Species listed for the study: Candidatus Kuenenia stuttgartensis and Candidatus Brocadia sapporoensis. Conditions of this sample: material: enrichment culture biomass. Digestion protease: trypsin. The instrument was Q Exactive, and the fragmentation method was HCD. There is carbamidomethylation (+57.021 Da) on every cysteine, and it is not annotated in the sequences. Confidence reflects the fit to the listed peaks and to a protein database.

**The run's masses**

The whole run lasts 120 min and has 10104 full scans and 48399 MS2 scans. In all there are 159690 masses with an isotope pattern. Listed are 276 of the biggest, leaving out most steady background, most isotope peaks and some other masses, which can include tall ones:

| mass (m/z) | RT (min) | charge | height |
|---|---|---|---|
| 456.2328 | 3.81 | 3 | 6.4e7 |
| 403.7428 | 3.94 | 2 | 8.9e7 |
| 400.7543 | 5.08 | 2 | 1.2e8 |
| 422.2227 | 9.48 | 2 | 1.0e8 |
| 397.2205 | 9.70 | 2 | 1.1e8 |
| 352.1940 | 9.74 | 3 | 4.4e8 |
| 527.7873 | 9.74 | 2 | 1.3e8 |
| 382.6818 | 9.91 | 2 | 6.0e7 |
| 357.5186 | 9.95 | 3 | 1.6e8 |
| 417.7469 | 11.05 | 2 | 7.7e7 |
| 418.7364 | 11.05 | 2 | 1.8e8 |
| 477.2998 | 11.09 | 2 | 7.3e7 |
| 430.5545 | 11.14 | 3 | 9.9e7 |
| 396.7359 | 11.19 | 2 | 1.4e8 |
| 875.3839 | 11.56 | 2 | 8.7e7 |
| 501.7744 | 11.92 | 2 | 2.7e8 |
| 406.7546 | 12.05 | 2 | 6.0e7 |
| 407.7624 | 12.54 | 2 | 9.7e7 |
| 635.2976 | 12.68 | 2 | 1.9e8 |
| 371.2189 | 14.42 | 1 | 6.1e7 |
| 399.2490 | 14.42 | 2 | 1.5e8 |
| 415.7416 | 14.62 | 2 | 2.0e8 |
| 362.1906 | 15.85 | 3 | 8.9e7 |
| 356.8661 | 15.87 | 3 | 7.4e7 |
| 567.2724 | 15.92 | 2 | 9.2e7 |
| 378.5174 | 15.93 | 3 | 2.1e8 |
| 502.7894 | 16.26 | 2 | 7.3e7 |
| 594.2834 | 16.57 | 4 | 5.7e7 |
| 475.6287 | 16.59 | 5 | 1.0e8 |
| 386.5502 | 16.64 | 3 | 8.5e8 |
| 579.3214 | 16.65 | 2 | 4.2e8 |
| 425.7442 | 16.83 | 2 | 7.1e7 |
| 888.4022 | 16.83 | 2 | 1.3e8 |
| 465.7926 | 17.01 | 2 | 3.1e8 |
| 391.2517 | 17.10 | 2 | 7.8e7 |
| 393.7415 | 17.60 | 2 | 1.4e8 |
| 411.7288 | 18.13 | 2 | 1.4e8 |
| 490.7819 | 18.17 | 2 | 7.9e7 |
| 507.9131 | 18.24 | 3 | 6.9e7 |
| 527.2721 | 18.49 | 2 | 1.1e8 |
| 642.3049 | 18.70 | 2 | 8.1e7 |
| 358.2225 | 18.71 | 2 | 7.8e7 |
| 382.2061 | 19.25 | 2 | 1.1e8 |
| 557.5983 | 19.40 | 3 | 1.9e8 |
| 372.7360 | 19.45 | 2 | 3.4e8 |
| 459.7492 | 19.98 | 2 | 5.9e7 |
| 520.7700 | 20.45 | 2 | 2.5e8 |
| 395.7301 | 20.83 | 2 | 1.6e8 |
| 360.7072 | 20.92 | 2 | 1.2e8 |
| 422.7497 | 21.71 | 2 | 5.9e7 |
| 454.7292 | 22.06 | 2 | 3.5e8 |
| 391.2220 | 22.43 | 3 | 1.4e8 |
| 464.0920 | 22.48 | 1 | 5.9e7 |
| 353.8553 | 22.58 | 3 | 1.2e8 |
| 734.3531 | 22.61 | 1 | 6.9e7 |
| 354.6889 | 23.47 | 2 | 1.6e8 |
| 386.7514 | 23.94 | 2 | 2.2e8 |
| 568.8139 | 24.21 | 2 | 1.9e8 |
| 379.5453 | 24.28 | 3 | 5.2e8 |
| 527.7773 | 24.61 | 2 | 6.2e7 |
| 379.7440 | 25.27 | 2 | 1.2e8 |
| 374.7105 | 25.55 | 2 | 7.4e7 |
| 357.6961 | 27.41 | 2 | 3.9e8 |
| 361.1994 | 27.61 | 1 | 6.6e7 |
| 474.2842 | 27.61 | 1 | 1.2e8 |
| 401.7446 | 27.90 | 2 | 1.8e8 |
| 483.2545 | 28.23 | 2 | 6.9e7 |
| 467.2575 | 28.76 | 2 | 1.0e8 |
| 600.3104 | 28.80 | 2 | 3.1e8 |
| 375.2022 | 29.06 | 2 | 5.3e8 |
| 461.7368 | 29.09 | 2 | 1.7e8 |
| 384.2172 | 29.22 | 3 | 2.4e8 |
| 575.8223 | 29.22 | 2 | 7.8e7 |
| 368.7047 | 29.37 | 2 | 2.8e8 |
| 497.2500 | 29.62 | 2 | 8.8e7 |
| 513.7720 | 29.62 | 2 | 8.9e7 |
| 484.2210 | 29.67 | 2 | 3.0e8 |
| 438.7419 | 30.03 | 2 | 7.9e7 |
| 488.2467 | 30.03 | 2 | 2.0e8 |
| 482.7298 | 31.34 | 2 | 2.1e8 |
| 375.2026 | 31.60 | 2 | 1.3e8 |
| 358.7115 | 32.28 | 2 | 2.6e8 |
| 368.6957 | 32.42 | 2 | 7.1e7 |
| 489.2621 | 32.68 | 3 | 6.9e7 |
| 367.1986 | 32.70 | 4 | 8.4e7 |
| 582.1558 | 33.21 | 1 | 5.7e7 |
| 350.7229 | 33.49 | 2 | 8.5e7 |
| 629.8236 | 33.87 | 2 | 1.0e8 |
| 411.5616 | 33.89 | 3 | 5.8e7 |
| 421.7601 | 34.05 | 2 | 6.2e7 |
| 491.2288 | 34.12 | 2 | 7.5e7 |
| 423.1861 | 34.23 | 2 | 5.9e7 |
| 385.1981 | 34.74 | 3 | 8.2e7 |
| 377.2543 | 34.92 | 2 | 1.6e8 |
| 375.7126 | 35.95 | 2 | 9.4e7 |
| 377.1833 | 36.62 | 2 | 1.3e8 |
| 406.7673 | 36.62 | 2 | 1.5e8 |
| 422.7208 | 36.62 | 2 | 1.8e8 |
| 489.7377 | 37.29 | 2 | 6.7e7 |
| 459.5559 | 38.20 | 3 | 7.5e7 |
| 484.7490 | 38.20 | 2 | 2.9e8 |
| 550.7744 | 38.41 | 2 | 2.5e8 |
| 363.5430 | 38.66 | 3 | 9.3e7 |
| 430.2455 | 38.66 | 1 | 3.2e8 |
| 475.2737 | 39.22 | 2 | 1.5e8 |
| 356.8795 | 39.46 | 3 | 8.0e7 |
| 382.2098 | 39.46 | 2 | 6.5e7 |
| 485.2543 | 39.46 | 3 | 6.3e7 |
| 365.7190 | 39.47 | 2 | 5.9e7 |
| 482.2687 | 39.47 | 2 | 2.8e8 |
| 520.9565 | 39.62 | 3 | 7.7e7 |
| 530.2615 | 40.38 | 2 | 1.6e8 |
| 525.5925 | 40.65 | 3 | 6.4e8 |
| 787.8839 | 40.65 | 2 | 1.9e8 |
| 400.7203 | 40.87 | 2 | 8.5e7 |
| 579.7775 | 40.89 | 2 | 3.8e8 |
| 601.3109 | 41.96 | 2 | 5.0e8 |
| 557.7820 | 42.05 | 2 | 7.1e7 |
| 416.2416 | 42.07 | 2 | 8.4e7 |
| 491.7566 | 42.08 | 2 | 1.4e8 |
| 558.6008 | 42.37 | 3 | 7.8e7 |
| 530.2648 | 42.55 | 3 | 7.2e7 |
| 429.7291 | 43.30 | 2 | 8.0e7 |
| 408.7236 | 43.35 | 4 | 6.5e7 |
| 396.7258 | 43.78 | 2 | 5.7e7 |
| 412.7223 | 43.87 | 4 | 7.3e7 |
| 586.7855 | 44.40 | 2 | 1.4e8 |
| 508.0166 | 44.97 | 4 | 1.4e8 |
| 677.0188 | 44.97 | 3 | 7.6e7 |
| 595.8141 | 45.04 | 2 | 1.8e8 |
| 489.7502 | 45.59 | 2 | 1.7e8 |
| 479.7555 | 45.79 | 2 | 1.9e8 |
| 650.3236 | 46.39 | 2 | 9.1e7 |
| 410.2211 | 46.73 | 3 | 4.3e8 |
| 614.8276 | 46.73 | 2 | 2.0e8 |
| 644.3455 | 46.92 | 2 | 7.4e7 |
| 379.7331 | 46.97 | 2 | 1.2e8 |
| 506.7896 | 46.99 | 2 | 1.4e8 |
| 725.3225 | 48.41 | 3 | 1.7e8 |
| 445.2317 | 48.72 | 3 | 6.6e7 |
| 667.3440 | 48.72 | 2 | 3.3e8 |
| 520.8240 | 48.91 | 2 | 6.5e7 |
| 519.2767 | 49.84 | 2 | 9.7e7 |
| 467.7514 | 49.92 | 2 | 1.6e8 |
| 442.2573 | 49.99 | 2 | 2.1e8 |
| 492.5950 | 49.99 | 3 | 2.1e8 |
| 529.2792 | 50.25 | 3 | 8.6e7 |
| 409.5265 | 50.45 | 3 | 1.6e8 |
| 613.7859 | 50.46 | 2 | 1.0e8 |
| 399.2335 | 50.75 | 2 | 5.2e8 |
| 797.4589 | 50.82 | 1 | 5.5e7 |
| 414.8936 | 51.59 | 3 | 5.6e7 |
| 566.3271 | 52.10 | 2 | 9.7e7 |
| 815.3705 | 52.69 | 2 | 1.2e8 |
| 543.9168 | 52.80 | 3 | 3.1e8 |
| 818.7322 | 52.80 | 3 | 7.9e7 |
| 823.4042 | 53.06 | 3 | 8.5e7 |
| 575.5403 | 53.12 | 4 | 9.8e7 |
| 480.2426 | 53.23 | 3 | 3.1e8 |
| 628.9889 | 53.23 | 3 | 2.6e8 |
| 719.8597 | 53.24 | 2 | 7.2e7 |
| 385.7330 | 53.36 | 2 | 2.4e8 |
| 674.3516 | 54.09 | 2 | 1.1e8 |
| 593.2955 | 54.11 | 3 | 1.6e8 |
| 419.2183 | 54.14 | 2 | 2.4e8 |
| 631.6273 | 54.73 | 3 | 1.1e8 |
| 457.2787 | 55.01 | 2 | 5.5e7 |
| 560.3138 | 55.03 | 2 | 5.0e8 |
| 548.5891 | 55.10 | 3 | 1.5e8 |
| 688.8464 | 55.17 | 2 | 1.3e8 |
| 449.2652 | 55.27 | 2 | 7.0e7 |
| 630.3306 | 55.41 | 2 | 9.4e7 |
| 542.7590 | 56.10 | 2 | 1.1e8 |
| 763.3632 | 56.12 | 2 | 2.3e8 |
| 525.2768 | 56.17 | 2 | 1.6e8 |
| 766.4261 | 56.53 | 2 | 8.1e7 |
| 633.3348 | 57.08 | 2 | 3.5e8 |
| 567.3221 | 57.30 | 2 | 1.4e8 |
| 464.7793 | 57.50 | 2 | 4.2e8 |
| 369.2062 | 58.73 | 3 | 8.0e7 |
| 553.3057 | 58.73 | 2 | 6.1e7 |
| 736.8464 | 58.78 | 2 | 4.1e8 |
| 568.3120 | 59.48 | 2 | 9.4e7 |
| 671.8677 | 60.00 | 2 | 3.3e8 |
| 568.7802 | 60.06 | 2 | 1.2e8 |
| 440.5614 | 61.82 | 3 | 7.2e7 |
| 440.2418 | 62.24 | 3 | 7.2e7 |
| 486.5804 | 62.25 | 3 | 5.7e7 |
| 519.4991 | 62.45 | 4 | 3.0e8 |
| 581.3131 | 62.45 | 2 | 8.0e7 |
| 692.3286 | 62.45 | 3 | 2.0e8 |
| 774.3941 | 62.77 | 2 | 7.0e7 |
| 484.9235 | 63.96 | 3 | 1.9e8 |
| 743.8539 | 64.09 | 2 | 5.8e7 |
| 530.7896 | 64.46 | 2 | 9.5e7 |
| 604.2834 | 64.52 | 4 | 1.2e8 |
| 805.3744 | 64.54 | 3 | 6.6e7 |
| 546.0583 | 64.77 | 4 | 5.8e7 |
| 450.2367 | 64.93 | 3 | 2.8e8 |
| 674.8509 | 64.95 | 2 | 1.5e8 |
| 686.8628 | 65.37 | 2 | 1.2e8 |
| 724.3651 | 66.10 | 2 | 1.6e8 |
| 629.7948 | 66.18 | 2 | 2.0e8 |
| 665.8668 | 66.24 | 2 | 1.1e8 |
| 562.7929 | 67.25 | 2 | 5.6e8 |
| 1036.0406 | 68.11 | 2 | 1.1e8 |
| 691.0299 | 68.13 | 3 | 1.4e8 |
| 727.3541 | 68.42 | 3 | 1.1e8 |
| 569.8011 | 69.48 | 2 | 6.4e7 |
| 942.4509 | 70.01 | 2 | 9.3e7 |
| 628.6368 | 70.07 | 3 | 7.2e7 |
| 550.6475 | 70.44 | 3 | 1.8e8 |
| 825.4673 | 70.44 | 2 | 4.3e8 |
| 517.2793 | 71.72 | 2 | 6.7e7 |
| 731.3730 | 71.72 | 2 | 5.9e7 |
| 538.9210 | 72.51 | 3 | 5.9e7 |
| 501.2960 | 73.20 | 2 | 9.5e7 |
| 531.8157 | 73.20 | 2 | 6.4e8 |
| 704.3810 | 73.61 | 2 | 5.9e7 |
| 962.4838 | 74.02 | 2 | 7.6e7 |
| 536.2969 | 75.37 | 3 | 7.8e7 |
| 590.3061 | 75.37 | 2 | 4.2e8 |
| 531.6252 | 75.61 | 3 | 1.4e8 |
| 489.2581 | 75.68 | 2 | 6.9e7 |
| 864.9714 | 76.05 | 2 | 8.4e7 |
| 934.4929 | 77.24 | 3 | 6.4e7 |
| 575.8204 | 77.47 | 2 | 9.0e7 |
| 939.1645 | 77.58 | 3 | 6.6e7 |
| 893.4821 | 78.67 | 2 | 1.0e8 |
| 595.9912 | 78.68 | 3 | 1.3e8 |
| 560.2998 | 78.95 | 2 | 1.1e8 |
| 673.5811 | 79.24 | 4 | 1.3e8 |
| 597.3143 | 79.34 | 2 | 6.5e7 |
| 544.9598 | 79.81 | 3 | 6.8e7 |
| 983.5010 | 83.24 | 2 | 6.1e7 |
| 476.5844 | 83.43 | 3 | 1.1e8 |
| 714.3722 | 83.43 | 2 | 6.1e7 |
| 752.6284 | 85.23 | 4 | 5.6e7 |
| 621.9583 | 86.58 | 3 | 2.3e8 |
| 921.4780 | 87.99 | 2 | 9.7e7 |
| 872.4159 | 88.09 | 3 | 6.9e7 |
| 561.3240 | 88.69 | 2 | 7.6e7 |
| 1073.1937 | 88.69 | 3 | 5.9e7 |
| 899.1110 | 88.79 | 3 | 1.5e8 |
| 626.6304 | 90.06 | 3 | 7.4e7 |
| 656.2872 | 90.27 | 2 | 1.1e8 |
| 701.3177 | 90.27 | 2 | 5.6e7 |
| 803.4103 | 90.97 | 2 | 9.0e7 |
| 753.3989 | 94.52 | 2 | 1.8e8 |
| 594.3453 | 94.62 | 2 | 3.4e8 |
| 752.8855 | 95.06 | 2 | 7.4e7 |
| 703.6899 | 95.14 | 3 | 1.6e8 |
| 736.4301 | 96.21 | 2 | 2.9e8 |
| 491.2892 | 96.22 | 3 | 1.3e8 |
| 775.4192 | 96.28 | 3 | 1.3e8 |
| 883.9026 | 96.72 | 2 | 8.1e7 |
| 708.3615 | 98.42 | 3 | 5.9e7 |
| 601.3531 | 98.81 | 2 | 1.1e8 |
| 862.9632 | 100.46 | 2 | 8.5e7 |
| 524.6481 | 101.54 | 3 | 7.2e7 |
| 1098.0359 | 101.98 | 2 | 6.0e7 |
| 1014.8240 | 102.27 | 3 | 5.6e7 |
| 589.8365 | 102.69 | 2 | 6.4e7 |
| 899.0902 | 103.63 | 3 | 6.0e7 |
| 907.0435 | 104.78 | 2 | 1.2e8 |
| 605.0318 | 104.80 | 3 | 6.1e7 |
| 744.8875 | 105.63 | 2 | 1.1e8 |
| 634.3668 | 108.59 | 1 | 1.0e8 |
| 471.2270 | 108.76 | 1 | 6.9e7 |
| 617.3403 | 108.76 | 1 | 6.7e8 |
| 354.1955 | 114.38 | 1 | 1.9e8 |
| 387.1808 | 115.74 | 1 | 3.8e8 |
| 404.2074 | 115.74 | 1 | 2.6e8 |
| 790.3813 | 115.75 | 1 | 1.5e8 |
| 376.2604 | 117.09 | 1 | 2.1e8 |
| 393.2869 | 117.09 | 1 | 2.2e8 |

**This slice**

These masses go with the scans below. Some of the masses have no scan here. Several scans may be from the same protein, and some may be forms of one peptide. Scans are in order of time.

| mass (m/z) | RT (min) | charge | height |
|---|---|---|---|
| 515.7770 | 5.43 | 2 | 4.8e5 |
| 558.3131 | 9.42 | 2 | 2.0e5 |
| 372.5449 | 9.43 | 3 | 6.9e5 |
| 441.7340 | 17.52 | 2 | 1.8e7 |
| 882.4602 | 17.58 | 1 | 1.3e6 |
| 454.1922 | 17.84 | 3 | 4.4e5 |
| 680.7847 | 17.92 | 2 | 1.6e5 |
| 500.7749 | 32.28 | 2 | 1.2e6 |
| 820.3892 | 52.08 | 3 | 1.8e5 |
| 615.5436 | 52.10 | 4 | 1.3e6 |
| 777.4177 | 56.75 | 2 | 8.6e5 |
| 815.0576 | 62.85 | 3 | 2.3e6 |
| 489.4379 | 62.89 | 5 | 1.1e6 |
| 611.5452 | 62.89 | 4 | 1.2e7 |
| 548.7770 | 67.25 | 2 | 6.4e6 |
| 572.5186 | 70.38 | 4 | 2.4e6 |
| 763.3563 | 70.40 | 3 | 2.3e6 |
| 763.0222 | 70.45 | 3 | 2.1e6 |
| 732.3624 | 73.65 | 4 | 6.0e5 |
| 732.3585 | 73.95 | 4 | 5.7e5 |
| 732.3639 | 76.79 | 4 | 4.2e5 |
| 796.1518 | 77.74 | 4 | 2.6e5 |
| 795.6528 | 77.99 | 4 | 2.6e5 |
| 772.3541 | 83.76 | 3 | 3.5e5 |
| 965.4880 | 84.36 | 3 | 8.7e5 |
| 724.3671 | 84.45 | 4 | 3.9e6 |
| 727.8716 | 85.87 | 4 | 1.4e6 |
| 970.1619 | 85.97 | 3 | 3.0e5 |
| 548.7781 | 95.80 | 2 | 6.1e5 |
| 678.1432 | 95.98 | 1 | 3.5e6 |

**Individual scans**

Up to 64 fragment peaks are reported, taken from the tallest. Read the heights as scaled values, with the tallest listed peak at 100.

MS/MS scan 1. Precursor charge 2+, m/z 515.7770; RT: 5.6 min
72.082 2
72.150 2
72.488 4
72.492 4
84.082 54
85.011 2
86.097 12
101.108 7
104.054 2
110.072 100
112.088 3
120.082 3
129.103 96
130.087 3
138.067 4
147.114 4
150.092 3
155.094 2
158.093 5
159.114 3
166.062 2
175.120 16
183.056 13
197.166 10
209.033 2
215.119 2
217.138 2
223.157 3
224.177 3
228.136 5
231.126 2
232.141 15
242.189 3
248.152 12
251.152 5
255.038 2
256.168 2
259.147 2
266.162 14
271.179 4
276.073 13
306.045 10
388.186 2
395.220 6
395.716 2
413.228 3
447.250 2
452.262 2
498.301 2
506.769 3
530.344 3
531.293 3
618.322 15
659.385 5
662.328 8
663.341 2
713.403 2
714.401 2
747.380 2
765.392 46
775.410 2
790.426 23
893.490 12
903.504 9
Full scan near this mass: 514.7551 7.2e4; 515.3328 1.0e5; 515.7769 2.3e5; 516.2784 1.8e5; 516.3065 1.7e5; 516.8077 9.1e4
Leading candidate: HKFSAVEGR (firm)
Annotated peaks: immonium H 110.07, immonium K-NH3 84.08, y7 765.39, y1 175.12, y6 618.32, y2 232.14, b2 266.16, b2-H2O 248.15, y8 893.49, immonium K 101.11, b3-H2O 395.22, y1-NH3 158.09, y5 531.29, immonium R-NH3 112.09, immonium F 120.08, b3 413.23, prec-H2O²⁺ 506.77, immonium V 72.08, y7-H2O 747.38, y8²⁺ 447.25

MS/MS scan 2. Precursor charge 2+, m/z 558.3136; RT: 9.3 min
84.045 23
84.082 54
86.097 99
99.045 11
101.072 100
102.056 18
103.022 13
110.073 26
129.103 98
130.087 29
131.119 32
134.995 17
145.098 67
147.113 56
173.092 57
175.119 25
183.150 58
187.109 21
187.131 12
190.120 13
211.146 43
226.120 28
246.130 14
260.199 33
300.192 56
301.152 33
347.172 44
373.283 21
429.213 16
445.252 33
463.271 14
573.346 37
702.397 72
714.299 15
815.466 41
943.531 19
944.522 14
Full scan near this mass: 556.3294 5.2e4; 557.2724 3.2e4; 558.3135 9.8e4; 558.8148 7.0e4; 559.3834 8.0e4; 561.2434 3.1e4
Leading candidate: TAQIEKNVGR (firm)
Annotated peaks: immonium Q 101.07, immonium L/I 86.10, y6 702.40, a2 145.10, b2 173.09, immonium K-NH3 84.08, y7 815.47, y5 573.35, y4 445.25, b3 301.15, y1 175.12, immonium E-H2O 84.05, y8 943.53, immonium E 102.06, y8-H2O²⁺ 463.27

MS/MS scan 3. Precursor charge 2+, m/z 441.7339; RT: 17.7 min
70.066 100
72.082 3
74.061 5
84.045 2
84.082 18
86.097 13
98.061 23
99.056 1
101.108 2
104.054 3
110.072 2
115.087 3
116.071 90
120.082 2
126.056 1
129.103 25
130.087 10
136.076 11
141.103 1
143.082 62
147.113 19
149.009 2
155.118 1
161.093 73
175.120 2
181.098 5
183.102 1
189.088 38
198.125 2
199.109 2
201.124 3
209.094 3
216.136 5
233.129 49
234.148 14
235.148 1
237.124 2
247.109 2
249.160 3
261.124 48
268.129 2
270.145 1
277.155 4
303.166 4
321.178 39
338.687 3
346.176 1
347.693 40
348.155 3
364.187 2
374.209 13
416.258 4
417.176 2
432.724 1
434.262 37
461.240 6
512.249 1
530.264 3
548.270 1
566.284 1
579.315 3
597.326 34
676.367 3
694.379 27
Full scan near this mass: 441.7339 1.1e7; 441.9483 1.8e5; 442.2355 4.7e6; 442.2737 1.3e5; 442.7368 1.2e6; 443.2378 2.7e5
Leading candidate: STPYLSSK (firm)
Annotated peaks: immonium P 70.07, a2 161.09, int PY-CO 233.13, int PY 261.12, y6²⁺ 347.69, y3 321.18, b2 189.09, y4 434.26, y5 597.33, y6 694.38, y1-H2O 129.10, y1 147.11, immonium K-NH3 84.08, y2 234.15, int PYL 374.21, immonium L/I 86.10, immonium Y 136.08, y1-NH3 130.09, int PYLS 461.24, int TP-H2O 181.10, y2-H2O 216.14, immonium T 74.06, int YL 277.16, y3-H2O 303.17, y5-H2O 579.32, int YL-CO 249.16, int LS 201.12, y6-H2O²⁺ 338.69, y6-H2O 676.37, b3-H2O 268.13, int YLS 364.19, int TP 199.11, immonium K 101.11, int PYLSS 548.27, prec-H2O²⁺ 432.72, int YLS-H2O 346.18

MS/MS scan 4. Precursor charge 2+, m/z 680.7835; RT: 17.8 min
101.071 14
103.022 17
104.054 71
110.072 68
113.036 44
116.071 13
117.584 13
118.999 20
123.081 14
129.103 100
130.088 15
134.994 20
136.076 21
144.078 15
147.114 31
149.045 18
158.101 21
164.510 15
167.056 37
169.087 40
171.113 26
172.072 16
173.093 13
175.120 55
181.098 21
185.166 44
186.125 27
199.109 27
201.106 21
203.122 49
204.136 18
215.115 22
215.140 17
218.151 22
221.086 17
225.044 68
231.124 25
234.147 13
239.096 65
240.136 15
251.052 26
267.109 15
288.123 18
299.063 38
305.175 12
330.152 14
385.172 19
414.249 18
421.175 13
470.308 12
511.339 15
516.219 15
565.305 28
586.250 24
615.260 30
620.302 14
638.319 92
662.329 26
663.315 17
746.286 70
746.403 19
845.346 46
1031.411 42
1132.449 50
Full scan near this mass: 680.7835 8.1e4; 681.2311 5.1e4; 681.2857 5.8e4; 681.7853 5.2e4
Leading candidate: MPTGEVCGGCHR (firm)
Annotated peaks: immonium M 104.05, y6 746.29, immonium H 110.07, y1 175.12, y10 1132.45, y7 845.35, y9 1031.41, y11²⁺ 615.26, y5 586.25, a2 201.11, int PTGE 385.17, b5 516.22, b3 330.15

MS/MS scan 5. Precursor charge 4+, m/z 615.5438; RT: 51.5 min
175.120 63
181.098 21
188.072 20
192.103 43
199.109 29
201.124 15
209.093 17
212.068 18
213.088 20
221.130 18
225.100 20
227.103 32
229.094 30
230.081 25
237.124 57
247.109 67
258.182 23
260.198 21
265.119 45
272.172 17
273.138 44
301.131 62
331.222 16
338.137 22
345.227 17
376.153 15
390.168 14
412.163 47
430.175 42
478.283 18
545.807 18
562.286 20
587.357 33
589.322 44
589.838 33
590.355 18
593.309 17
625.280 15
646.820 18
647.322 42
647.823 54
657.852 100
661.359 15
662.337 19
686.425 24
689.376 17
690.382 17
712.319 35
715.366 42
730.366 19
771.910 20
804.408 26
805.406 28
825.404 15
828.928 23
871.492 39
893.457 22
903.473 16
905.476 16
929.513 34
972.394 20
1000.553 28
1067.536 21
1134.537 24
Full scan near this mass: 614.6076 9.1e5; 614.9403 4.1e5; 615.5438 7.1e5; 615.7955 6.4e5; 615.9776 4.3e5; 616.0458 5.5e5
Leading candidate: HYEPM(ox)ENLDHSIFIEQERR (firm)
Annotated peaks: y10²⁺ 657.85, y1 175.12, b2 301.13, b3-H2O 412.16, y9²⁺ 589.32, a2 273.14, b3 430.18, y11²⁺ 715.37, y13²⁺ 828.93, y14²⁺ 893.46, y12²⁺ 771.91, y8²⁺ 545.81, y2 331.22, int YEP 390.17

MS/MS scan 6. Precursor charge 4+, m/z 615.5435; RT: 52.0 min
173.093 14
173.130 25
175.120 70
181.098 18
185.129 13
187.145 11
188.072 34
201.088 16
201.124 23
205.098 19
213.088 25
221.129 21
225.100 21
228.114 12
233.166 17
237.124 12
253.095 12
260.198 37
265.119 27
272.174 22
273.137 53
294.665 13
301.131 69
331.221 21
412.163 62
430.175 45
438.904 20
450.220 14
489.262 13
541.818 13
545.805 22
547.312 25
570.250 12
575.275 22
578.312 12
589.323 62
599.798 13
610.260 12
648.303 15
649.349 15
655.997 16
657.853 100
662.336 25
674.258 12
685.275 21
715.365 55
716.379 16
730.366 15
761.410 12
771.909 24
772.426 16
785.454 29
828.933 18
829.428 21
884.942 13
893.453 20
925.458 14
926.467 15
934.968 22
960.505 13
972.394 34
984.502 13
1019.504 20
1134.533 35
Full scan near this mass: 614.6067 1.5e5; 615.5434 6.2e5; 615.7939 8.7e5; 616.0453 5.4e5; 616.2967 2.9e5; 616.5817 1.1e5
The same precursor as scan 5 and at about the same time. The peaks in common include scan 5's y2, y8²⁺, y9²⁺, y10²⁺, y11²⁺, y12²⁺, y13²⁺ and y14²⁺.
Leading candidate: HYEPM(ox)ENLDHSIFIEQERR (firm)
Annotated peaks: y10²⁺ 657.85, y1 175.12, b2 301.13, b3-H2O 412.16, y9²⁺ 589.32, y11²⁺ 715.37, a2 273.14, b3 430.18, int SI-CO 173.13, y12²⁺ 771.91, int SI 201.12, y8²⁺ 545.81, b11²⁺ 685.28, y2 331.22, int HS 225.10, y13²⁺+i 829.43, y10³⁺ 438.90, y14²⁺ 893.45, y13²⁺ 828.93, y4²⁺ 294.67, y7²⁺ 489.26, y14-NH3²⁺ 884.94, int DH 253.10, b5 674.26

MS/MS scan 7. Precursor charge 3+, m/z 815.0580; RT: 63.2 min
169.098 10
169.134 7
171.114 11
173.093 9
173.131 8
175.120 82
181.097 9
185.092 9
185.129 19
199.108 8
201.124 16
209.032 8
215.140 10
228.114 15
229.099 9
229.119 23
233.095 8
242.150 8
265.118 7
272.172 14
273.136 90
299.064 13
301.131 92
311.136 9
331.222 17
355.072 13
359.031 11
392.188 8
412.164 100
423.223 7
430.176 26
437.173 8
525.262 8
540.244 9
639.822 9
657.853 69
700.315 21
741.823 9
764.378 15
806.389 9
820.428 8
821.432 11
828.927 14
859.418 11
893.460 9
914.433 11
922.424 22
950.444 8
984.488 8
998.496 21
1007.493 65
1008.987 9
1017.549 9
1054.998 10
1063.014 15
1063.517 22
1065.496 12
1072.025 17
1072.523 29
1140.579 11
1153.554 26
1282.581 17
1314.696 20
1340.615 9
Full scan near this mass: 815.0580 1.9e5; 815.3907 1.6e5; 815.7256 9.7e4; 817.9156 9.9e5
Relative to scan 6, the neutral mass is about 15.99 Da lighter. Shared peaks include that scan's b2, b3, y1, y2, y10²⁺, y13²⁺ and y14²⁺.
Leading candidate: HYEPMENLDHSIFIEQERR (good)
Annotated peaks: b3-H2O 412.16, b2 301.13, a2 273.14, y1 175.12, y10²⁺ 657.85, y16²⁺ 1007.49, y17²⁺+i 1072.52, b3 430.18, y18²⁺ 1153.55, int LD 229.12, y17-NH3²⁺ 1063.52, y16-H2O²⁺ 998.50, y10 1314.70, y2 331.22, y17²⁺ 1072.03, int SI 201.12, y17-H2O²⁺ 1063.01, y13²⁺ 828.93, y14²⁺ 893.46, y13-NH3²⁺ 820.43, int SI-CO 173.13

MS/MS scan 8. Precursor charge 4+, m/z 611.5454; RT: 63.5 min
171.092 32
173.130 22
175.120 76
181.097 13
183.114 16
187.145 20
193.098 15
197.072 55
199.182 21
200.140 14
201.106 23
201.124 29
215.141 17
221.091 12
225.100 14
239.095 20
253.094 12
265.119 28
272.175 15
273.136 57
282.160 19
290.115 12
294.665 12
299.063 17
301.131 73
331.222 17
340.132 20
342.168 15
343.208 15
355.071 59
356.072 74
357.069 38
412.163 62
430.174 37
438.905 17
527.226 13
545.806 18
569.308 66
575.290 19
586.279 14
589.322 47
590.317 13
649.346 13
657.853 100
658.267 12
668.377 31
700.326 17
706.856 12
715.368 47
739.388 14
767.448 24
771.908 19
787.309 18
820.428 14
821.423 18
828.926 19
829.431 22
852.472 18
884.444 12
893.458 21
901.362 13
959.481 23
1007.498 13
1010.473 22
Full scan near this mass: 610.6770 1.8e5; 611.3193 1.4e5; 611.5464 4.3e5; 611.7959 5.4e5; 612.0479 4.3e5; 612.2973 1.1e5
The same neutral mass as scan 7, in a different charge state and at about the same time. Recurring here: scan 7's b2, b3, y1, y2, y10²⁺, y13²⁺, y14²⁺ and y16²⁺.
Leading candidate: HYEPMENLDHSIFIEQERR (firm)
Annotated peaks: y10²⁺ 657.85, y1 175.12, b2 301.13, b3-H2O 412.16, a2 273.14, y9²⁺ 589.32, y11²⁺ 715.37, b3 430.17, int SI 201.12, int SI-CO 173.13, y13²⁺+i 829.43, y14²⁺ 893.46, y12²⁺ 771.91, y13²⁺ 828.93, y8²⁺ 545.81, b6 787.31, y2 331.22, y10³⁺ 438.91, int SI-H2O 183.11, int HS 225.10, y16²⁺ 1007.50, b7 901.36, y10-NH3²⁺ 649.35, b4 527.23, y14-H2O²⁺ 884.44, y11-NH3²⁺ 706.86, y4²⁺ 294.67, int DH 253.09, b5 658.27

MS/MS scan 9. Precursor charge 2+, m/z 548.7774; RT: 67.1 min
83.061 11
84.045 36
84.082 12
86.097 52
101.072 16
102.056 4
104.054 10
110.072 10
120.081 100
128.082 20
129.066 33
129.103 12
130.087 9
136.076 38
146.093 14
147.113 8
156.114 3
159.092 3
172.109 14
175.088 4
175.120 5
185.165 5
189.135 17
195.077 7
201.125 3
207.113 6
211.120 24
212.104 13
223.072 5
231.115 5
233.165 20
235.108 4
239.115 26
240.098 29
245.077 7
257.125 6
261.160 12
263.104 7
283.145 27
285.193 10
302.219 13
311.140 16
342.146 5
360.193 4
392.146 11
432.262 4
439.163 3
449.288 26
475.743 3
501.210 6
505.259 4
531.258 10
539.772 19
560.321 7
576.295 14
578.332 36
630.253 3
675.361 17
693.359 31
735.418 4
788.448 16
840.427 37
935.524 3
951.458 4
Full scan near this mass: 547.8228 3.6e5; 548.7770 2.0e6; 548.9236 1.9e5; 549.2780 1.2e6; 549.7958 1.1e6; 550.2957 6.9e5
Leading candidate: QQFDEFLR(me) (good)
Annotated peaks: immonium F 120.08, immonium L/I 86.10, y6 840.43, y4 578.33, immonium E-H2O 84.05, y5 693.36, b2-NH3 240.10, y3 449.29, b2-H2O 239.12, int FL-CO 233.17, prec-H2O²⁺ 539.77, y1 189.14, a1 101.07, y1-NH3 172.11, y2 302.22, int FL 261.16, int FDE 392.15, y2-NH3 285.19, int DE 245.08, y4-H2O 560.32, int FD 263.10, b4-H2O 501.21, b2 257.13, int FD-CO 235.11, y3-NH3 432.26, immonium E 102.06, y7-NH3 951.46, b5-H2O 630.25, y7-H2O²⁺ 475.74

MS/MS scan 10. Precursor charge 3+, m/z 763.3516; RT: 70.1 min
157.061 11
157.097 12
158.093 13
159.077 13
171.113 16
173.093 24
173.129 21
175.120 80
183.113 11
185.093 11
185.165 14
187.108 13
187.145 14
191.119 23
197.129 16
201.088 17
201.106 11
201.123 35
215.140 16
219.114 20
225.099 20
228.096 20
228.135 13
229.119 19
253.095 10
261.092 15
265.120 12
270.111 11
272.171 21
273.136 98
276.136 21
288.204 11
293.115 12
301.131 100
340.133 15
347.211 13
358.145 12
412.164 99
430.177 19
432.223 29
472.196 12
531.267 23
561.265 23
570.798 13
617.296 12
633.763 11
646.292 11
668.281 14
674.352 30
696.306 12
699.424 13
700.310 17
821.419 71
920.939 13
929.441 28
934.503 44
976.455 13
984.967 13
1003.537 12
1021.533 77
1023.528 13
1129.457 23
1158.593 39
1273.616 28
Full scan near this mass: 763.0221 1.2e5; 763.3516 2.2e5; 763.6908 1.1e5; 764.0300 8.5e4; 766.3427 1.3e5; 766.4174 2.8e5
Leading candidate: HYEPMENLDHSIFIEQER at M+1 (good)
Annotated peaks: b2 301.13, b3-H2O 412.16, a2 273.14, y1 175.12, y8 1021.53, y6 821.42, y7 934.50, y9 1158.59, int SI 201.12, y5 674.35, y3 432.22, y10 1273.62, y15²⁺ 929.44, b9 1129.46, y4 561.27, int SI-CO 173.13, int HS 225.10, b3 430.18, int LD 229.12, int EPM-H2O 340.13, int ME 261.09, b11-H2O²⁺ 668.28, y16-H2O²⁺ 984.97, y9-H2O²⁺ 570.80, y1-NH3 158.09, int NL 228.14, y15-NH3²⁺ 920.94, y8-H2O 1003.54, int EPM 358.15, int YE-CO 265.12, int YE 293.12, int SI-H2O 183.11, b10²⁺ 633.76, int DH 253.10

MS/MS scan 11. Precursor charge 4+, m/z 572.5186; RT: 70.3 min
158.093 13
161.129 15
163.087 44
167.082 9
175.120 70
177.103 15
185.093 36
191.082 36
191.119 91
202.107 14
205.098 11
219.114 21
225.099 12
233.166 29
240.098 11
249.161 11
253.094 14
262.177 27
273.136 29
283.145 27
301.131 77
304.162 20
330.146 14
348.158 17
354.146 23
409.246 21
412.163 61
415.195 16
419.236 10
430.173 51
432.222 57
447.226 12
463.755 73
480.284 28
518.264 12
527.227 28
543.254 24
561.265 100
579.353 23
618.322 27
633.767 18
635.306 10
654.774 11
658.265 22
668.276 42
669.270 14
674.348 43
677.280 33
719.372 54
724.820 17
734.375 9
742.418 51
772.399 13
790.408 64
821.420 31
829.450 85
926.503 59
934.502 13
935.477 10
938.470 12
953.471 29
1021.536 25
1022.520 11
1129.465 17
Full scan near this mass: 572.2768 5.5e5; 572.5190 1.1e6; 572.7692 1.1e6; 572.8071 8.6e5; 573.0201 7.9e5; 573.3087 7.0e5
Relative to scan 7, the neutral mass is about 156.11 Da lighter. The peaks in common include that scan's b2, b3 and y1.
Leading candidate: HYEPMENLDHSIFIEQER (firm)
Annotated peaks: y4 561.27, b2 301.13, y1 175.12, b3-H2O 412.16, y3 432.22, b3 430.17, y5 674.35, b11-H2O²⁺ 668.28, b11²⁺ 677.28, y6 821.42, a2 273.14, b4 527.23, y8 1021.54, y4-H2O 543.25, b5 658.27, y2 304.16, b10²⁺ 633.77, b12-H2O²⁺ 724.82, b9 1129.47, y3-NH3 415.20, int DH 253.09, y7 934.50, y1-NH3 158.09, int HS 225.10, int FIEQ 518.26

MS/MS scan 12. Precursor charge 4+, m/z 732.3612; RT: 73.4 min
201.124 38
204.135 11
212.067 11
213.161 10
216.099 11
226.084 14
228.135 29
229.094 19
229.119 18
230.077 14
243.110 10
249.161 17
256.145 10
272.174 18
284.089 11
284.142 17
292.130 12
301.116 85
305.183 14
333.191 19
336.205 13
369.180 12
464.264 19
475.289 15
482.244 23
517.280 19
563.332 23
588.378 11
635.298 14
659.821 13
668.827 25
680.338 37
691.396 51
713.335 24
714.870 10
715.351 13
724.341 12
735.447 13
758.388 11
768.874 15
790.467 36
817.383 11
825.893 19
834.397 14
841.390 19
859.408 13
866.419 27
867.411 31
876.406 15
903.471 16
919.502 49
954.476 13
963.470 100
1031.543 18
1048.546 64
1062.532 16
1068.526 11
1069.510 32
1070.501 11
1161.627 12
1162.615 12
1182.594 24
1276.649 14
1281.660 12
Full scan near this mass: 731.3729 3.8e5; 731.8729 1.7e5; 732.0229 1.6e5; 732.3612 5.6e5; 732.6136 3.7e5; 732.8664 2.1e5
Leading candidate: EVGRPNHLQSW(diox)EANTIVPWYAEAAR (fair); EVGRPNHIQSW(diox)EANTIVPWYAEAAR (speculative)
Annotated peaks, assuming the first: y8 963.47, a2 201.12, y6 680.34, b15-H2O²⁺ 867.41, y7 866.42, b11²⁺ 668.83, y8²⁺ 482.24, y5 517.28, b14²⁺ 825.89, b2 229.12, b9 1031.54, b8 903.47, y9 1062.53, b13²⁺ 768.87, b15²⁺ 876.41, y11 1276.65, b11-H2O²⁺ 659.82, b12-H2O²⁺ 724.34, b14-NH3²⁺ 817.38

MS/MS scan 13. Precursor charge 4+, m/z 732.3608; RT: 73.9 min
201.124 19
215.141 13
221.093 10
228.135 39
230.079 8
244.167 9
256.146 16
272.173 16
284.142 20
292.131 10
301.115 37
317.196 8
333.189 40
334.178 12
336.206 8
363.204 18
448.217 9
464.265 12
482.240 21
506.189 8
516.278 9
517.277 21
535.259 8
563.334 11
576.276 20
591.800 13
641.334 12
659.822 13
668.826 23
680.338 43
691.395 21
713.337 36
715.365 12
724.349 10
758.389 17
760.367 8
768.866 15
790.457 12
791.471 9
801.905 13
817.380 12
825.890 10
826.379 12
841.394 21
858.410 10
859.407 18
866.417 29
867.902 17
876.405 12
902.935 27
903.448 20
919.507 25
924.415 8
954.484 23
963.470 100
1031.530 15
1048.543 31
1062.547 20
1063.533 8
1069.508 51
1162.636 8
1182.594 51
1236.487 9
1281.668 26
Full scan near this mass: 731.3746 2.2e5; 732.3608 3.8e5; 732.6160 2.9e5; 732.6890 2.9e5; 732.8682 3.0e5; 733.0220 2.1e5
Leading candidate: EVGRPNHLQSW(diox)EANTIVPWYAEAAR (speculative); EVGRPNHIQSW(diox)EANTIVPWYAEAAR (speculative)
Annotated peaks, assuming the first: y8 963.47, y6 680.34, y7 866.42, b11²⁺ 668.83, y8²⁺ 482.24, y5 517.28, y9 1062.55, a2 201.12, b15-NH3²⁺ 867.90, b13²⁺ 768.87, b9 1031.53, b11-H2O²⁺ 659.82, b15²⁺ 876.41, b14-NH3²⁺ 817.38, b14²⁺ 825.89, b12-H2O²⁺ 724.35, b9²⁺ 516.28, y3 317.20, int SW(diox)EA 506.19

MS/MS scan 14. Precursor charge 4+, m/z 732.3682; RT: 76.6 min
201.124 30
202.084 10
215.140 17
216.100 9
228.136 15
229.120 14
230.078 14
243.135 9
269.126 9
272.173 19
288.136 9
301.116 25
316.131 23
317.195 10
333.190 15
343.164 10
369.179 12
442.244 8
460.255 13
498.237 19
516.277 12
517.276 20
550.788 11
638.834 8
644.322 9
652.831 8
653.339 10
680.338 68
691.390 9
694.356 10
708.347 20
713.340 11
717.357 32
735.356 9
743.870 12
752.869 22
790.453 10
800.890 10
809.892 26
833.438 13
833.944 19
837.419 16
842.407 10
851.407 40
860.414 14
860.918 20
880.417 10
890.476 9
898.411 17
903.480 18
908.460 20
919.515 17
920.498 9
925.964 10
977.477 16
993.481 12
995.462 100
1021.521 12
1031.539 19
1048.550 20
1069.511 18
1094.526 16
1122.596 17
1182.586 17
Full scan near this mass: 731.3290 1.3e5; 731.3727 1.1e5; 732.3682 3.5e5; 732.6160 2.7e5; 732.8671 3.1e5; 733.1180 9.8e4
Leading candidate: EVGRPNHLQSWEANTIVPW(diox)YAEAAR (fair); EVGRPNHIQSWEANTIVPW(diox)YAEAAR (speculative)
Annotated peaks, assuming the first: y8 995.46, y6 680.34, b15-H2O²⁺ 851.41, b12²⁺ 717.36, a2 201.12, b14²⁺ 809.89, int WE 316.13, b13²⁺ 752.87, b12-H2O²⁺ 708.35, b15²⁺+i 860.92, b16-NH3²⁺ 908.46, y5 517.28, b9 1031.54, y8²⁺ 498.24, b8 903.48, int TI 215.14, y7 898.41, y9 1094.53, b15²⁺ 860.41, b2 229.12, b9²⁺ 516.28, b13-H2O²⁺ 743.87, b10-H2O²⁺ 550.79, y3 317.20, b14-H2O²⁺ 800.89, b6 653.34, int AEAA 343.16, b11-NH3²⁺ 644.32, int WE-CO 288.14, int QS 216.10, b4 442.24, b11²⁺ 652.83

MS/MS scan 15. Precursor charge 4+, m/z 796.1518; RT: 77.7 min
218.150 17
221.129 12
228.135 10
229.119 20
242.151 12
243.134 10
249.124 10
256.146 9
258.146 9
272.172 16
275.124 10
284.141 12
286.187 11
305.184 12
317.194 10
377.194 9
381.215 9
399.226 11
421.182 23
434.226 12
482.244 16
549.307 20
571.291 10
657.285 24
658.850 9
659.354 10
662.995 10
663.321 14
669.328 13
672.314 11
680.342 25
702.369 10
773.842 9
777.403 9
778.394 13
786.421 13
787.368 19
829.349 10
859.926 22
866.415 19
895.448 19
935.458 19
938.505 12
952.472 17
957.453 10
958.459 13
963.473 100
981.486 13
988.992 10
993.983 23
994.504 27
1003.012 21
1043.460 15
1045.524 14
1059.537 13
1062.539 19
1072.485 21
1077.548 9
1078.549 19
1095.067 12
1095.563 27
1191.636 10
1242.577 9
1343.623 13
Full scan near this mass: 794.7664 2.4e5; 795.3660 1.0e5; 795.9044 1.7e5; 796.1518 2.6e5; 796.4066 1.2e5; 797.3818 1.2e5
Leading candidate: EREVGRPNHLQSWEANTIVPWYAEAAR at M+2 (fair); EREVGRPNHIQSWEANTIVPWYAEAAR at M+2 (speculative)
Annotated peaks, assuming the first: y8 963.47, y6 680.34, b17-H2O²⁺ 993.98, b14²⁺ 859.93, b17²⁺ 1003.01, y9 1062.54, b15²⁺ 895.45, y7 866.42, b16²⁺ 952.47, y8²⁺ 482.24, y9-NH3 1045.52, y6-NH3 663.32, b18²⁺ 1059.54, b8 938.51, y3 317.19, b4-NH3²⁺ 249.12, b11²⁺+i 659.35, b5 571.29, b12²⁺ 702.37, b6³⁺ 243.13, b11²⁺ 658.85

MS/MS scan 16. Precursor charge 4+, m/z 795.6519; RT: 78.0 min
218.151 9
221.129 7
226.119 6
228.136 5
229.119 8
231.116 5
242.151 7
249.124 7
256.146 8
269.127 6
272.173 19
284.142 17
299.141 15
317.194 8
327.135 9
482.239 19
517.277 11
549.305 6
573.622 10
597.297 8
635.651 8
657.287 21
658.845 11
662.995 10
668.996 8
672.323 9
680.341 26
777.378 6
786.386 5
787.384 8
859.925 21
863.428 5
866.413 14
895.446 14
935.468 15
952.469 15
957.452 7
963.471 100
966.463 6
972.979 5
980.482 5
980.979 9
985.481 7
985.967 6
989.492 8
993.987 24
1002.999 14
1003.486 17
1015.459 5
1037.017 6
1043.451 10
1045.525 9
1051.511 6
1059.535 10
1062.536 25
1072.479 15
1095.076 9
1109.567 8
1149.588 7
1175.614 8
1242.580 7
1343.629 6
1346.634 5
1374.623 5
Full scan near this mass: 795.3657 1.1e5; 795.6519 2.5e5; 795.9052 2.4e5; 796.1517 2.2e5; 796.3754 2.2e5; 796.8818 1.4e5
Leading candidate: EREVGRPNHLQSWEANTIVPWYAEAAR (tentative); EREVGRPNHIQSWEANTIVPWYAEAAR (speculative)
Annotated peaks, assuming the first: y8 963.47, y6 680.34, y9 1062.54, b17-H2O²⁺ 993.99, b14²⁺ 859.93, y8²⁺ 482.24, int PW 284.14, b16²⁺ 952.47, y7 866.41, b15²⁺ 895.45, b17²⁺ 1003.00, y5 517.28, b11²⁺ 658.85, b14³⁺ 573.62, b18²⁺ 1059.54, y9-NH3 1045.53, y3 317.19, b17³⁺ 669.00, y14-NH3²⁺ 787.38, b15³⁺ 597.30, int PW-CO 256.15, int EV 229.12, y10 1175.61, int LQ 242.15, b4-NH3²⁺ 249.12, b2-NH3 269.13, b13-H2O²⁺ 786.39

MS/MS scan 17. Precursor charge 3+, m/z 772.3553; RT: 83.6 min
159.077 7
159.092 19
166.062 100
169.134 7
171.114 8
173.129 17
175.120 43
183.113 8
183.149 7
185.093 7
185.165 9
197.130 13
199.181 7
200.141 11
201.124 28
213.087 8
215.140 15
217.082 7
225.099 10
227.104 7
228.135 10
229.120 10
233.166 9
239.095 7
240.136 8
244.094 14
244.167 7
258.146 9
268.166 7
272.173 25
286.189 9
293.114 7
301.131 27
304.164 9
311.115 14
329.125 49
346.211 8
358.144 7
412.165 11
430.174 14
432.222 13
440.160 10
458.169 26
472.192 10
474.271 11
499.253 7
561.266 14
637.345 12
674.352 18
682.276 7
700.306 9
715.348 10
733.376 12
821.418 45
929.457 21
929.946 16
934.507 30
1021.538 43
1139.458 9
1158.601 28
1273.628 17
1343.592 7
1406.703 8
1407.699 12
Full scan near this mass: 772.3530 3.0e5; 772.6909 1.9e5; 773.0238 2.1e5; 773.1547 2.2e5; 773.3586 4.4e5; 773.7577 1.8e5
Relative to scan 11, this peptide measures about 28.00 Da heavier. Recurring here: scan 11's y1, y2, y3, y4, y5, y6, y7 and y8. Shifted by that mass: scan 11's b2 to 329.13, b3 to 458.17.
Leading candidate: (fo)-HYEPMENLDHSIFIEQER (good)
Annotated peaks: b1 166.06, b2 329.13, y6 821.42, y8 1021.54, y1 175.12, y7 934.51, y9 1158.60, int SI 201.12, a2 301.13, b3 458.17, y15²⁺ 929.46, y5 674.35, int SI-CO 173.13, y10 1273.63, y4 561.27, b2-H2O 311.12, a3 430.17, int EN 244.09, y3 432.22, int NL-CO 200.14, int HS 225.10, int PMEN 472.19, b3-H2O 440.16, int LD 229.12, int NL 228.14, y2 304.16, int PMENLD 700.31, b9-H2O 1139.46, int SI-H2O 183.11, int EP 227.10, b11-H2O²⁺ 682.28, int YE 293.11, int EPM 358.14

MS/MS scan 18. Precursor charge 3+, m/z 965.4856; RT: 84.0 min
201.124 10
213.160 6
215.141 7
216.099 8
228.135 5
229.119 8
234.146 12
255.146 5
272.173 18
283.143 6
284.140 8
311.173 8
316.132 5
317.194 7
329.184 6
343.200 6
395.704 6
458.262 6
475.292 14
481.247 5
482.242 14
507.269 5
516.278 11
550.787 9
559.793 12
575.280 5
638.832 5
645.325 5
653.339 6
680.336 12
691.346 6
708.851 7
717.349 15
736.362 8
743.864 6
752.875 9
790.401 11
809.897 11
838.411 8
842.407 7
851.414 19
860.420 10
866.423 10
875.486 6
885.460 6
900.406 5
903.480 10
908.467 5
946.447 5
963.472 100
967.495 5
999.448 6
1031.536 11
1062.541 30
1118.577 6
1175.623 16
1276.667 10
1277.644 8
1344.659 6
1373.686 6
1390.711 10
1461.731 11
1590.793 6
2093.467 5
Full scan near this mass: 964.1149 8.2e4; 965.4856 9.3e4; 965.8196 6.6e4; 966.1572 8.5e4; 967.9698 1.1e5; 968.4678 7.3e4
Leading candidate: EVGRPNHLQSWEANTIVPWYAEAAR (fair); EVGRPNHIQSWEANTIVPWYAEAAR (speculative)
Annotated peaks, assuming the first: y8 963.47, y9 1062.54, b15-H2O²⁺ 851.41, y10 1175.62, b12²⁺ 717.35, y8²⁺ 482.24, b10²⁺ 559.79, y6 680.34, b14²⁺ 809.90, y13 1461.73, b7 790.40, b9²⁺ 516.28, b9 1031.54, b15²⁺ 860.42, a2 201.12, y11 1276.67, y7 866.42, y12 1390.71, b8 903.48, b13²⁺ 752.88, b10-H2O²⁺ 550.79, b2 229.12, int QS 216.10, int PW 284.14, int LQS-H2O 311.17, y3 317.19, int TI 215.14, y12-NH3 1373.69, b10 1118.58, a8 875.49, b7²⁺ 395.70, b8-H2O 885.46, y14 1590.79, int LQS 329.18, b13-H2O²⁺ 743.86, b6 653.34, int IV 213.16, b9-H2O²⁺ 507.27, int WE 316.13, y11²⁺ 638.83, y8-NH3 946.45

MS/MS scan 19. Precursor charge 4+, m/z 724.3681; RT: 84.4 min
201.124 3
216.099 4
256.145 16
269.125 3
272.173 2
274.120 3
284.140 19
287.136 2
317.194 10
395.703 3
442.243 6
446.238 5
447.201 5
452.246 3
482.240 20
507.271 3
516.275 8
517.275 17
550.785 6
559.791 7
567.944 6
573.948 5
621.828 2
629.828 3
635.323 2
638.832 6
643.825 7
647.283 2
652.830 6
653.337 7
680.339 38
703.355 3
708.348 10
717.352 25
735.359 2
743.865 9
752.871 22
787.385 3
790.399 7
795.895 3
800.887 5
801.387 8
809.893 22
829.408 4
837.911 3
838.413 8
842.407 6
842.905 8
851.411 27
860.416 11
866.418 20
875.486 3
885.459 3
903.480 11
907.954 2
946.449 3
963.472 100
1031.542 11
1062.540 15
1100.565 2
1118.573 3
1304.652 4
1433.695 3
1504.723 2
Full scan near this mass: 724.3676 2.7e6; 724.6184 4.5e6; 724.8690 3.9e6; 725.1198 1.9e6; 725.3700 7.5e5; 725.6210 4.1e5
Leading candidate: EVGRPNHLQSWEANTIVPWYAEAAR (fair); EVGRPNHIQSWEANTIVPWYAEAAR (speculative)
Annotated peaks, assuming the first: y8 963.47, y6 680.34, b15-H2O²⁺ 851.41, b12²⁺ 717.35, b13²⁺ 752.87, b14²⁺ 809.89, y7 866.42, y8²⁺ 482.24, int PW 284.14, y5 517.28, int PW-CO 256.15, y9 1062.54, b9 1031.54, b15²⁺ 860.42, b8 903.48, b12-H2O²⁺ 708.35, y3 317.19, b13-H2O²⁺ 743.87, b14-NH3²⁺ 801.39, b9²⁺ 516.28, b6 653.34, b10²⁺ 559.79, b7 790.40, b11-H2O²⁺ 643.83, b11²⁺ 652.83, b10-H2O²⁺ 550.79, b4 442.24, int PWY 447.20, b14-H2O²⁺ 800.89, b15³⁺ 573.95, y4 446.24, int QS 216.10, b11 1304.65, b10 1118.57, y14-NH3²⁺ 787.39, a2 201.12, int SW 274.12, y8-NH3 946.45, y14²⁺ 795.90, int ANT-H2O 269.13, b12 1433.70, b8²⁺ 452.25, b7²⁺ 395.70, b9-H2O²⁺ 507.27, a8 875.49, b6-H2O 635.32, int PWYAE 647.28, int ANT 287.14, b10-H2O 1100.57, b16-H2O²⁺ 907.95, b13 1504.72

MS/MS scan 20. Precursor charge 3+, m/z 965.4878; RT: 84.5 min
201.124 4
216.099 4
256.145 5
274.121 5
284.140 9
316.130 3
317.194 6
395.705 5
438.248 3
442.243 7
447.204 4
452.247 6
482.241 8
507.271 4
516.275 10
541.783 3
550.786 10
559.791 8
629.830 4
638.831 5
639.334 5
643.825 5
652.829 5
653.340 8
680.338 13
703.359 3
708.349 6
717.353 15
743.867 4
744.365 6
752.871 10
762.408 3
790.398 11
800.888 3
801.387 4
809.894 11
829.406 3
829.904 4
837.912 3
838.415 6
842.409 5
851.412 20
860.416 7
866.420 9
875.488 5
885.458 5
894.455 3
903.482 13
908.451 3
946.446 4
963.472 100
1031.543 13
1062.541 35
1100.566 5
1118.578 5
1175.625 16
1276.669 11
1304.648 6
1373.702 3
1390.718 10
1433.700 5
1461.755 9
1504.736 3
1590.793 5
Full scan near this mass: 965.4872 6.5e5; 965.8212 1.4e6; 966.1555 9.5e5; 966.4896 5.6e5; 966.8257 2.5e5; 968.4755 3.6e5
Leading candidate: EVGRPNHLQSWEANTIVPWYAEAAR (fair); EVGRPNHIQSWEANTIVPWYAEAAR (speculative)
Annotated peaks, assuming the first: y8 963.47, y9 1062.54, b15-H2O²⁺ 851.41, y10 1175.63, b12²⁺ 717.35, y6 680.34, b8 903.48, b9 1031.54, y11 1276.67, b7 790.40, b14²⁺ 809.89, b13²⁺ 752.87, b10-H2O²⁺ 550.79, y12 1390.72, b9²⁺ 516.28, int PW 284.14, y13 1461.76, y7 866.42, y8²⁺ 482.24, b10²⁺ 559.79, b6 653.34, b4 442.24, b15²⁺ 860.42, b12-H2O²⁺ 708.35, y3 317.19, b8²⁺ 452.25, b13-NH3²⁺ 744.37, b11 1304.65, b11-H2O²⁺ 643.83, a8 875.49, b10 1118.58, y14 1590.79, b7²⁺ 395.71, int PW-CO 256.15, b12 1433.70, b11²⁺ 652.83, int SW 274.12, b10-H2O 1100.57, b14-NH3²⁺ 801.39, b9-H2O²⁺ 507.27, int QS 216.10, y11-H2O²⁺ 629.83, int PWY 447.20, b13-H2O²⁺ 743.87, y8-NH3 946.45, a2 201.12, a7 762.41, y12-NH3 1373.70, b16-NH3²⁺ 908.45, b14-H2O²⁺ 800.89, int WE 316.13, b13 1504.74

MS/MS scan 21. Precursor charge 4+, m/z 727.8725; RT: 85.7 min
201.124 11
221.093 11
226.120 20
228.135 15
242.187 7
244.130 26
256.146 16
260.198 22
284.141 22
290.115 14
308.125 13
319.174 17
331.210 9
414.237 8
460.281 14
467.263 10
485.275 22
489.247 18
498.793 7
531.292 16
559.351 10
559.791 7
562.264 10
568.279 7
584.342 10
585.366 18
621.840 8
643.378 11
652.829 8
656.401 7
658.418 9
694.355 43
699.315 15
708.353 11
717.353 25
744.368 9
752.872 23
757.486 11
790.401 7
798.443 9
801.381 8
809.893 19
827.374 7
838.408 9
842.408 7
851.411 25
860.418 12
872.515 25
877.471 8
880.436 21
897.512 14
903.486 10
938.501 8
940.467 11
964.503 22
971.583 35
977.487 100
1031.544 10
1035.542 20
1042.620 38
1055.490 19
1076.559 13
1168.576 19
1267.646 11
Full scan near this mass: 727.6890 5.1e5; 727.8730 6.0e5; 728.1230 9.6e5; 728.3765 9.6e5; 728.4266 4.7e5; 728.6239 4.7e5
Leading candidate: EVGRPNHLQSWEANTIVPWYAEAAR(me) (tentative); EVGRPNHIQSWEANTIVPWYAEAAR(me) (speculative); EVGRPNHLQSWEANTIVPWYAE(me)AAR (speculative)
Annotated peaks, assuming the first: y8 977.49, y6 694.36, b12²⁺ 717.35, b15-H2O²⁺ 851.41, b13²⁺ 752.87, y7 880.44, b14²⁺ 809.89, y8²⁺ 489.25, y5 531.29, y9 1076.56, b15²⁺ 860.42, a2 201.12, b12-H2O²⁺ 708.35, b8 903.49, b9 1031.54, y3 331.21, b11²⁺ 652.83, b14-NH3²⁺ 801.38, b7 790.40, b10²⁺ 559.79

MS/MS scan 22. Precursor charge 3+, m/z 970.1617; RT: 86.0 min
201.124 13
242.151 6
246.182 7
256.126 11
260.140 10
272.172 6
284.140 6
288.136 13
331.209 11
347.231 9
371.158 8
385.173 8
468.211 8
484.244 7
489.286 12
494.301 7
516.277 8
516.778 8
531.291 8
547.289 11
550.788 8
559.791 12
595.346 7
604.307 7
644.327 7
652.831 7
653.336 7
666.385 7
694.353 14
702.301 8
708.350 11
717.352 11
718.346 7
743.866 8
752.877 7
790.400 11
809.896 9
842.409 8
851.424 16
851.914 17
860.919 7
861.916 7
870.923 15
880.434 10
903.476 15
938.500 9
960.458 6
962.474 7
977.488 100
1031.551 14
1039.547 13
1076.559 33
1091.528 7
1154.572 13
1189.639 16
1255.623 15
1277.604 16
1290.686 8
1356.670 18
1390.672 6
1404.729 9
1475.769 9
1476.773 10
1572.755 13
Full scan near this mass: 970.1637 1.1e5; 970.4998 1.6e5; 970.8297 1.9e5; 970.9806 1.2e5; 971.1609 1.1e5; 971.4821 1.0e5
Leading candidate: EVGRPNHLQSWEANTIVPWYAEAAR(me) (tentative); EVGRPNHIQSWEANTIVPWYAEAAR(me) (speculative); EVGRPNHLQSWEANTIVPWYAE(me)AAR (speculative)
Annotated peaks, assuming the first: y8 977.49, y9 1076.56, b15-NH3²⁺ 851.91, y10 1189.64, b8 903.48, b9 1031.55, y6 694.35, a2 201.12, b10²⁺ 559.79, b12-H2O²⁺ 708.35, b7 790.40, b12²⁺ 717.35, y3 331.21, y13+i 1476.77, y7 880.43, y13 1475.77, y12 1404.73, b14²⁺ 809.90, b13-H2O²⁺ 743.87, b9²⁺+i 516.78, y5 531.29, y11 1290.69, b10-H2O²⁺ 550.79, b9²⁺ 516.28, b6 653.34, b13²⁺ 752.88, b11²⁺ 652.83, y8-NH3 960.46, int PW 284.14, int LQ 242.15

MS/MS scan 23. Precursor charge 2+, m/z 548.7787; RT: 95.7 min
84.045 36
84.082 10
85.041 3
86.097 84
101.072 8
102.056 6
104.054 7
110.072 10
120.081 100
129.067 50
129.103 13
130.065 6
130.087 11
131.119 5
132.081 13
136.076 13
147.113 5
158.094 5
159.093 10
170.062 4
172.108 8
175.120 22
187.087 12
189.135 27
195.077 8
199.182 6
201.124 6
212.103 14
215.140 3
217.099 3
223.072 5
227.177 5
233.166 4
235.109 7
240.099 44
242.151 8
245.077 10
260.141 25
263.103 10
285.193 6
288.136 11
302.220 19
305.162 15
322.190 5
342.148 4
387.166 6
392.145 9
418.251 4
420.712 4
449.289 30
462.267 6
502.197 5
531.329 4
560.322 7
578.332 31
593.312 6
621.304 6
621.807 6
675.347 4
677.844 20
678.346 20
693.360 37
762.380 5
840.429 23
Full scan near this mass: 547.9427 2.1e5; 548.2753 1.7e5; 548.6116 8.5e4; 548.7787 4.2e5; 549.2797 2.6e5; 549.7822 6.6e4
Same precursor as scan 9, but 29 min later. Shared peaks include scan 9's y1, y2, y3, y4, y5 and y6.
Leading candidate: QQFDEFLR(me) (good)
Annotated peaks: immonium F 120.08, immonium L/I 86.10, b2-NH3 240.10, y5 693.36, immonium E-H2O 84.05, y4 578.33, y3 449.29, y1 189.14, y6 840.43, y2 302.22, int DE 245.08, int FD 263.10, int FDE 392.15, y1-NH3 172.11, a1 101.07, y4-H2O 560.32, int FD-CO 235.11, b3-NH3 387.17, y2-NH3 285.19, immonium E 102.06, b4-NH3 502.20, y5-H2O 675.35

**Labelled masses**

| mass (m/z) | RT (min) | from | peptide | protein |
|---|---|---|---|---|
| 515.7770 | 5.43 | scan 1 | HKFSAVEGR | Putative hydroxylamine oxidoreductase hao (A0A2C9CG41) |
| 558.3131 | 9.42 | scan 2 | TAQIEKNVGR | Putative hydroxylamine oxidoreductase hao (A0A2C9CG41) |
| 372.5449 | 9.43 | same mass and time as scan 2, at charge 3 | TAQIEKNVGR | Putative hydroxylamine oxidoreductase hao (A0A2C9CG41) |
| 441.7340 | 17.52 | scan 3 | STPYLSSK | Putative hydroxylamine oxidoreductase hao (A0A2C9CG41) |
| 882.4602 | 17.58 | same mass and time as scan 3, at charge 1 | STPYLSSK | Putative hydroxylamine oxidoreductase hao (A0A2C9CG41) |
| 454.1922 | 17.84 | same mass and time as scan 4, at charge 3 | MPTGEVCGGCHR | Putative hydroxylamine oxidoreductase hao (A0A2C9CG41) |
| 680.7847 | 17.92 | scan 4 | MPTGEVCGGCHR | Putative hydroxylamine oxidoreductase hao (A0A2C9CG41) |
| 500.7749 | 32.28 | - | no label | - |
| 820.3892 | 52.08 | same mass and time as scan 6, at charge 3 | HYEPM(ox)ENLDHSIFIEQERR | Putative hydroxylamine oxidoreductase hao (A0A2C9CG41) |
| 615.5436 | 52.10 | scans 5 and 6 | HYEPM(ox)ENLDHSIFIEQERR | Putative hydroxylamine oxidoreductase hao (A0A2C9CG41) |
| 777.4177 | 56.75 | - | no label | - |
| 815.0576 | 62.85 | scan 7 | HYEPMENLDHSIFIEQERR | Putative hydroxylamine oxidoreductase hao (A0A2C9CG41) |
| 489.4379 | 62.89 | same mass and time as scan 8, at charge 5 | HYEPMENLDHSIFIEQERR | Putative hydroxylamine oxidoreductase hao (A0A2C9CG41) |
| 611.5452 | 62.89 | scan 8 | HYEPMENLDHSIFIEQERR | Putative hydroxylamine oxidoreductase hao (A0A2C9CG41) |
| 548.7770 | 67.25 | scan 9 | QQFDEFLR(me) | Putative hydroxylamine oxidoreductase hao (A0A2C9CG41) |
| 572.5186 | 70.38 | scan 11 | HYEPMENLDHSIFIEQER | Putative hydroxylamine oxidoreductase hao (A0A2C9CG41) |
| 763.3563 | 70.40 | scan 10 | HYEPMENLDHSIFIEQER at M+1 | Putative hydroxylamine oxidoreductase hao (A0A2C9CG41) |
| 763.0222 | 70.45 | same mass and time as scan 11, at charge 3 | HYEPMENLDHSIFIEQER | Putative hydroxylamine oxidoreductase hao (A0A2C9CG41) |
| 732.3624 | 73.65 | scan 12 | EVGRPNHLQSW(diox)EANTIVPWYAEAAR (I or L uncertain) | Putative hydroxylamine oxidoreductase hao (A0A2C9CG41) |
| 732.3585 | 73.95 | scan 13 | EVGRPNHLQSW(diox)EANTIVPWYAEAAR (only a guess) | Putative hydroxylamine oxidoreductase hao (A0A2C9CG41), if the peptide is right |
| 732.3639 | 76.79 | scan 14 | EVGRPNHLQSWEANTIVPW(diox)YAEAAR (I or L uncertain) | Putative hydroxylamine oxidoreductase hao (A0A2C9CG41) |
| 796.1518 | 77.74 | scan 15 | EREVGRPNHLQSWEANTIVPWYAEAAR at M+2 (I or L uncertain) | Putative hydroxylamine oxidoreductase hao (A0A2C9CG41) |
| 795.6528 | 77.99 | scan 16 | EREVGRPNHLQSWEANTIVPWYAEAAR (I or L uncertain) | Putative hydroxylamine oxidoreductase hao (A0A2C9CG41) |
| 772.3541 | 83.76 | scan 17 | (fo)-HYEPMENLDHSIFIEQER | Putative hydroxylamine oxidoreductase hao (A0A2C9CG41) |
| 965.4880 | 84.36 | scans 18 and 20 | EVGRPNHLQSWEANTIVPWYAEAAR (I or L uncertain) | Putative hydroxylamine oxidoreductase hao (A0A2C9CG41) |
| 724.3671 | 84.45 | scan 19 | EVGRPNHLQSWEANTIVPWYAEAAR (I or L uncertain) | Putative hydroxylamine oxidoreductase hao (A0A2C9CG41) |
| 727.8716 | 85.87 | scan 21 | EVGRPNHLQSWEANTIVPWYAEAAR(me) (site uncertain) | Putative hydroxylamine oxidoreductase hao (A0A2C9CG41) |
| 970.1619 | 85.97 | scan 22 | EVGRPNHLQSWEANTIVPWYAEAAR(me) (site uncertain) | Putative hydroxylamine oxidoreductase hao (A0A2C9CG41) |
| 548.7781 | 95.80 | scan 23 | QQFDEFLR(me) | Putative hydroxylamine oxidoreductase hao (A0A2C9CG41) |
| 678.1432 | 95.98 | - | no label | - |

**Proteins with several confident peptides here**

- Scans 1, 2, 3, 4, 5, 6, 7, 8, 9, 10, 11, 12, 14, 15, 16, 17, 18, 19, 20, 21, 22 and 23: 9 peptides of Putative hydroxylamine oxidoreductase hao (hao_2, A0A2C9CG41, Kuenenia stuttgartiensis). These scans cover residues 87-105, 133-150, 171-217 and 244-252 of its 545 residues. Scan 13 may belong here too.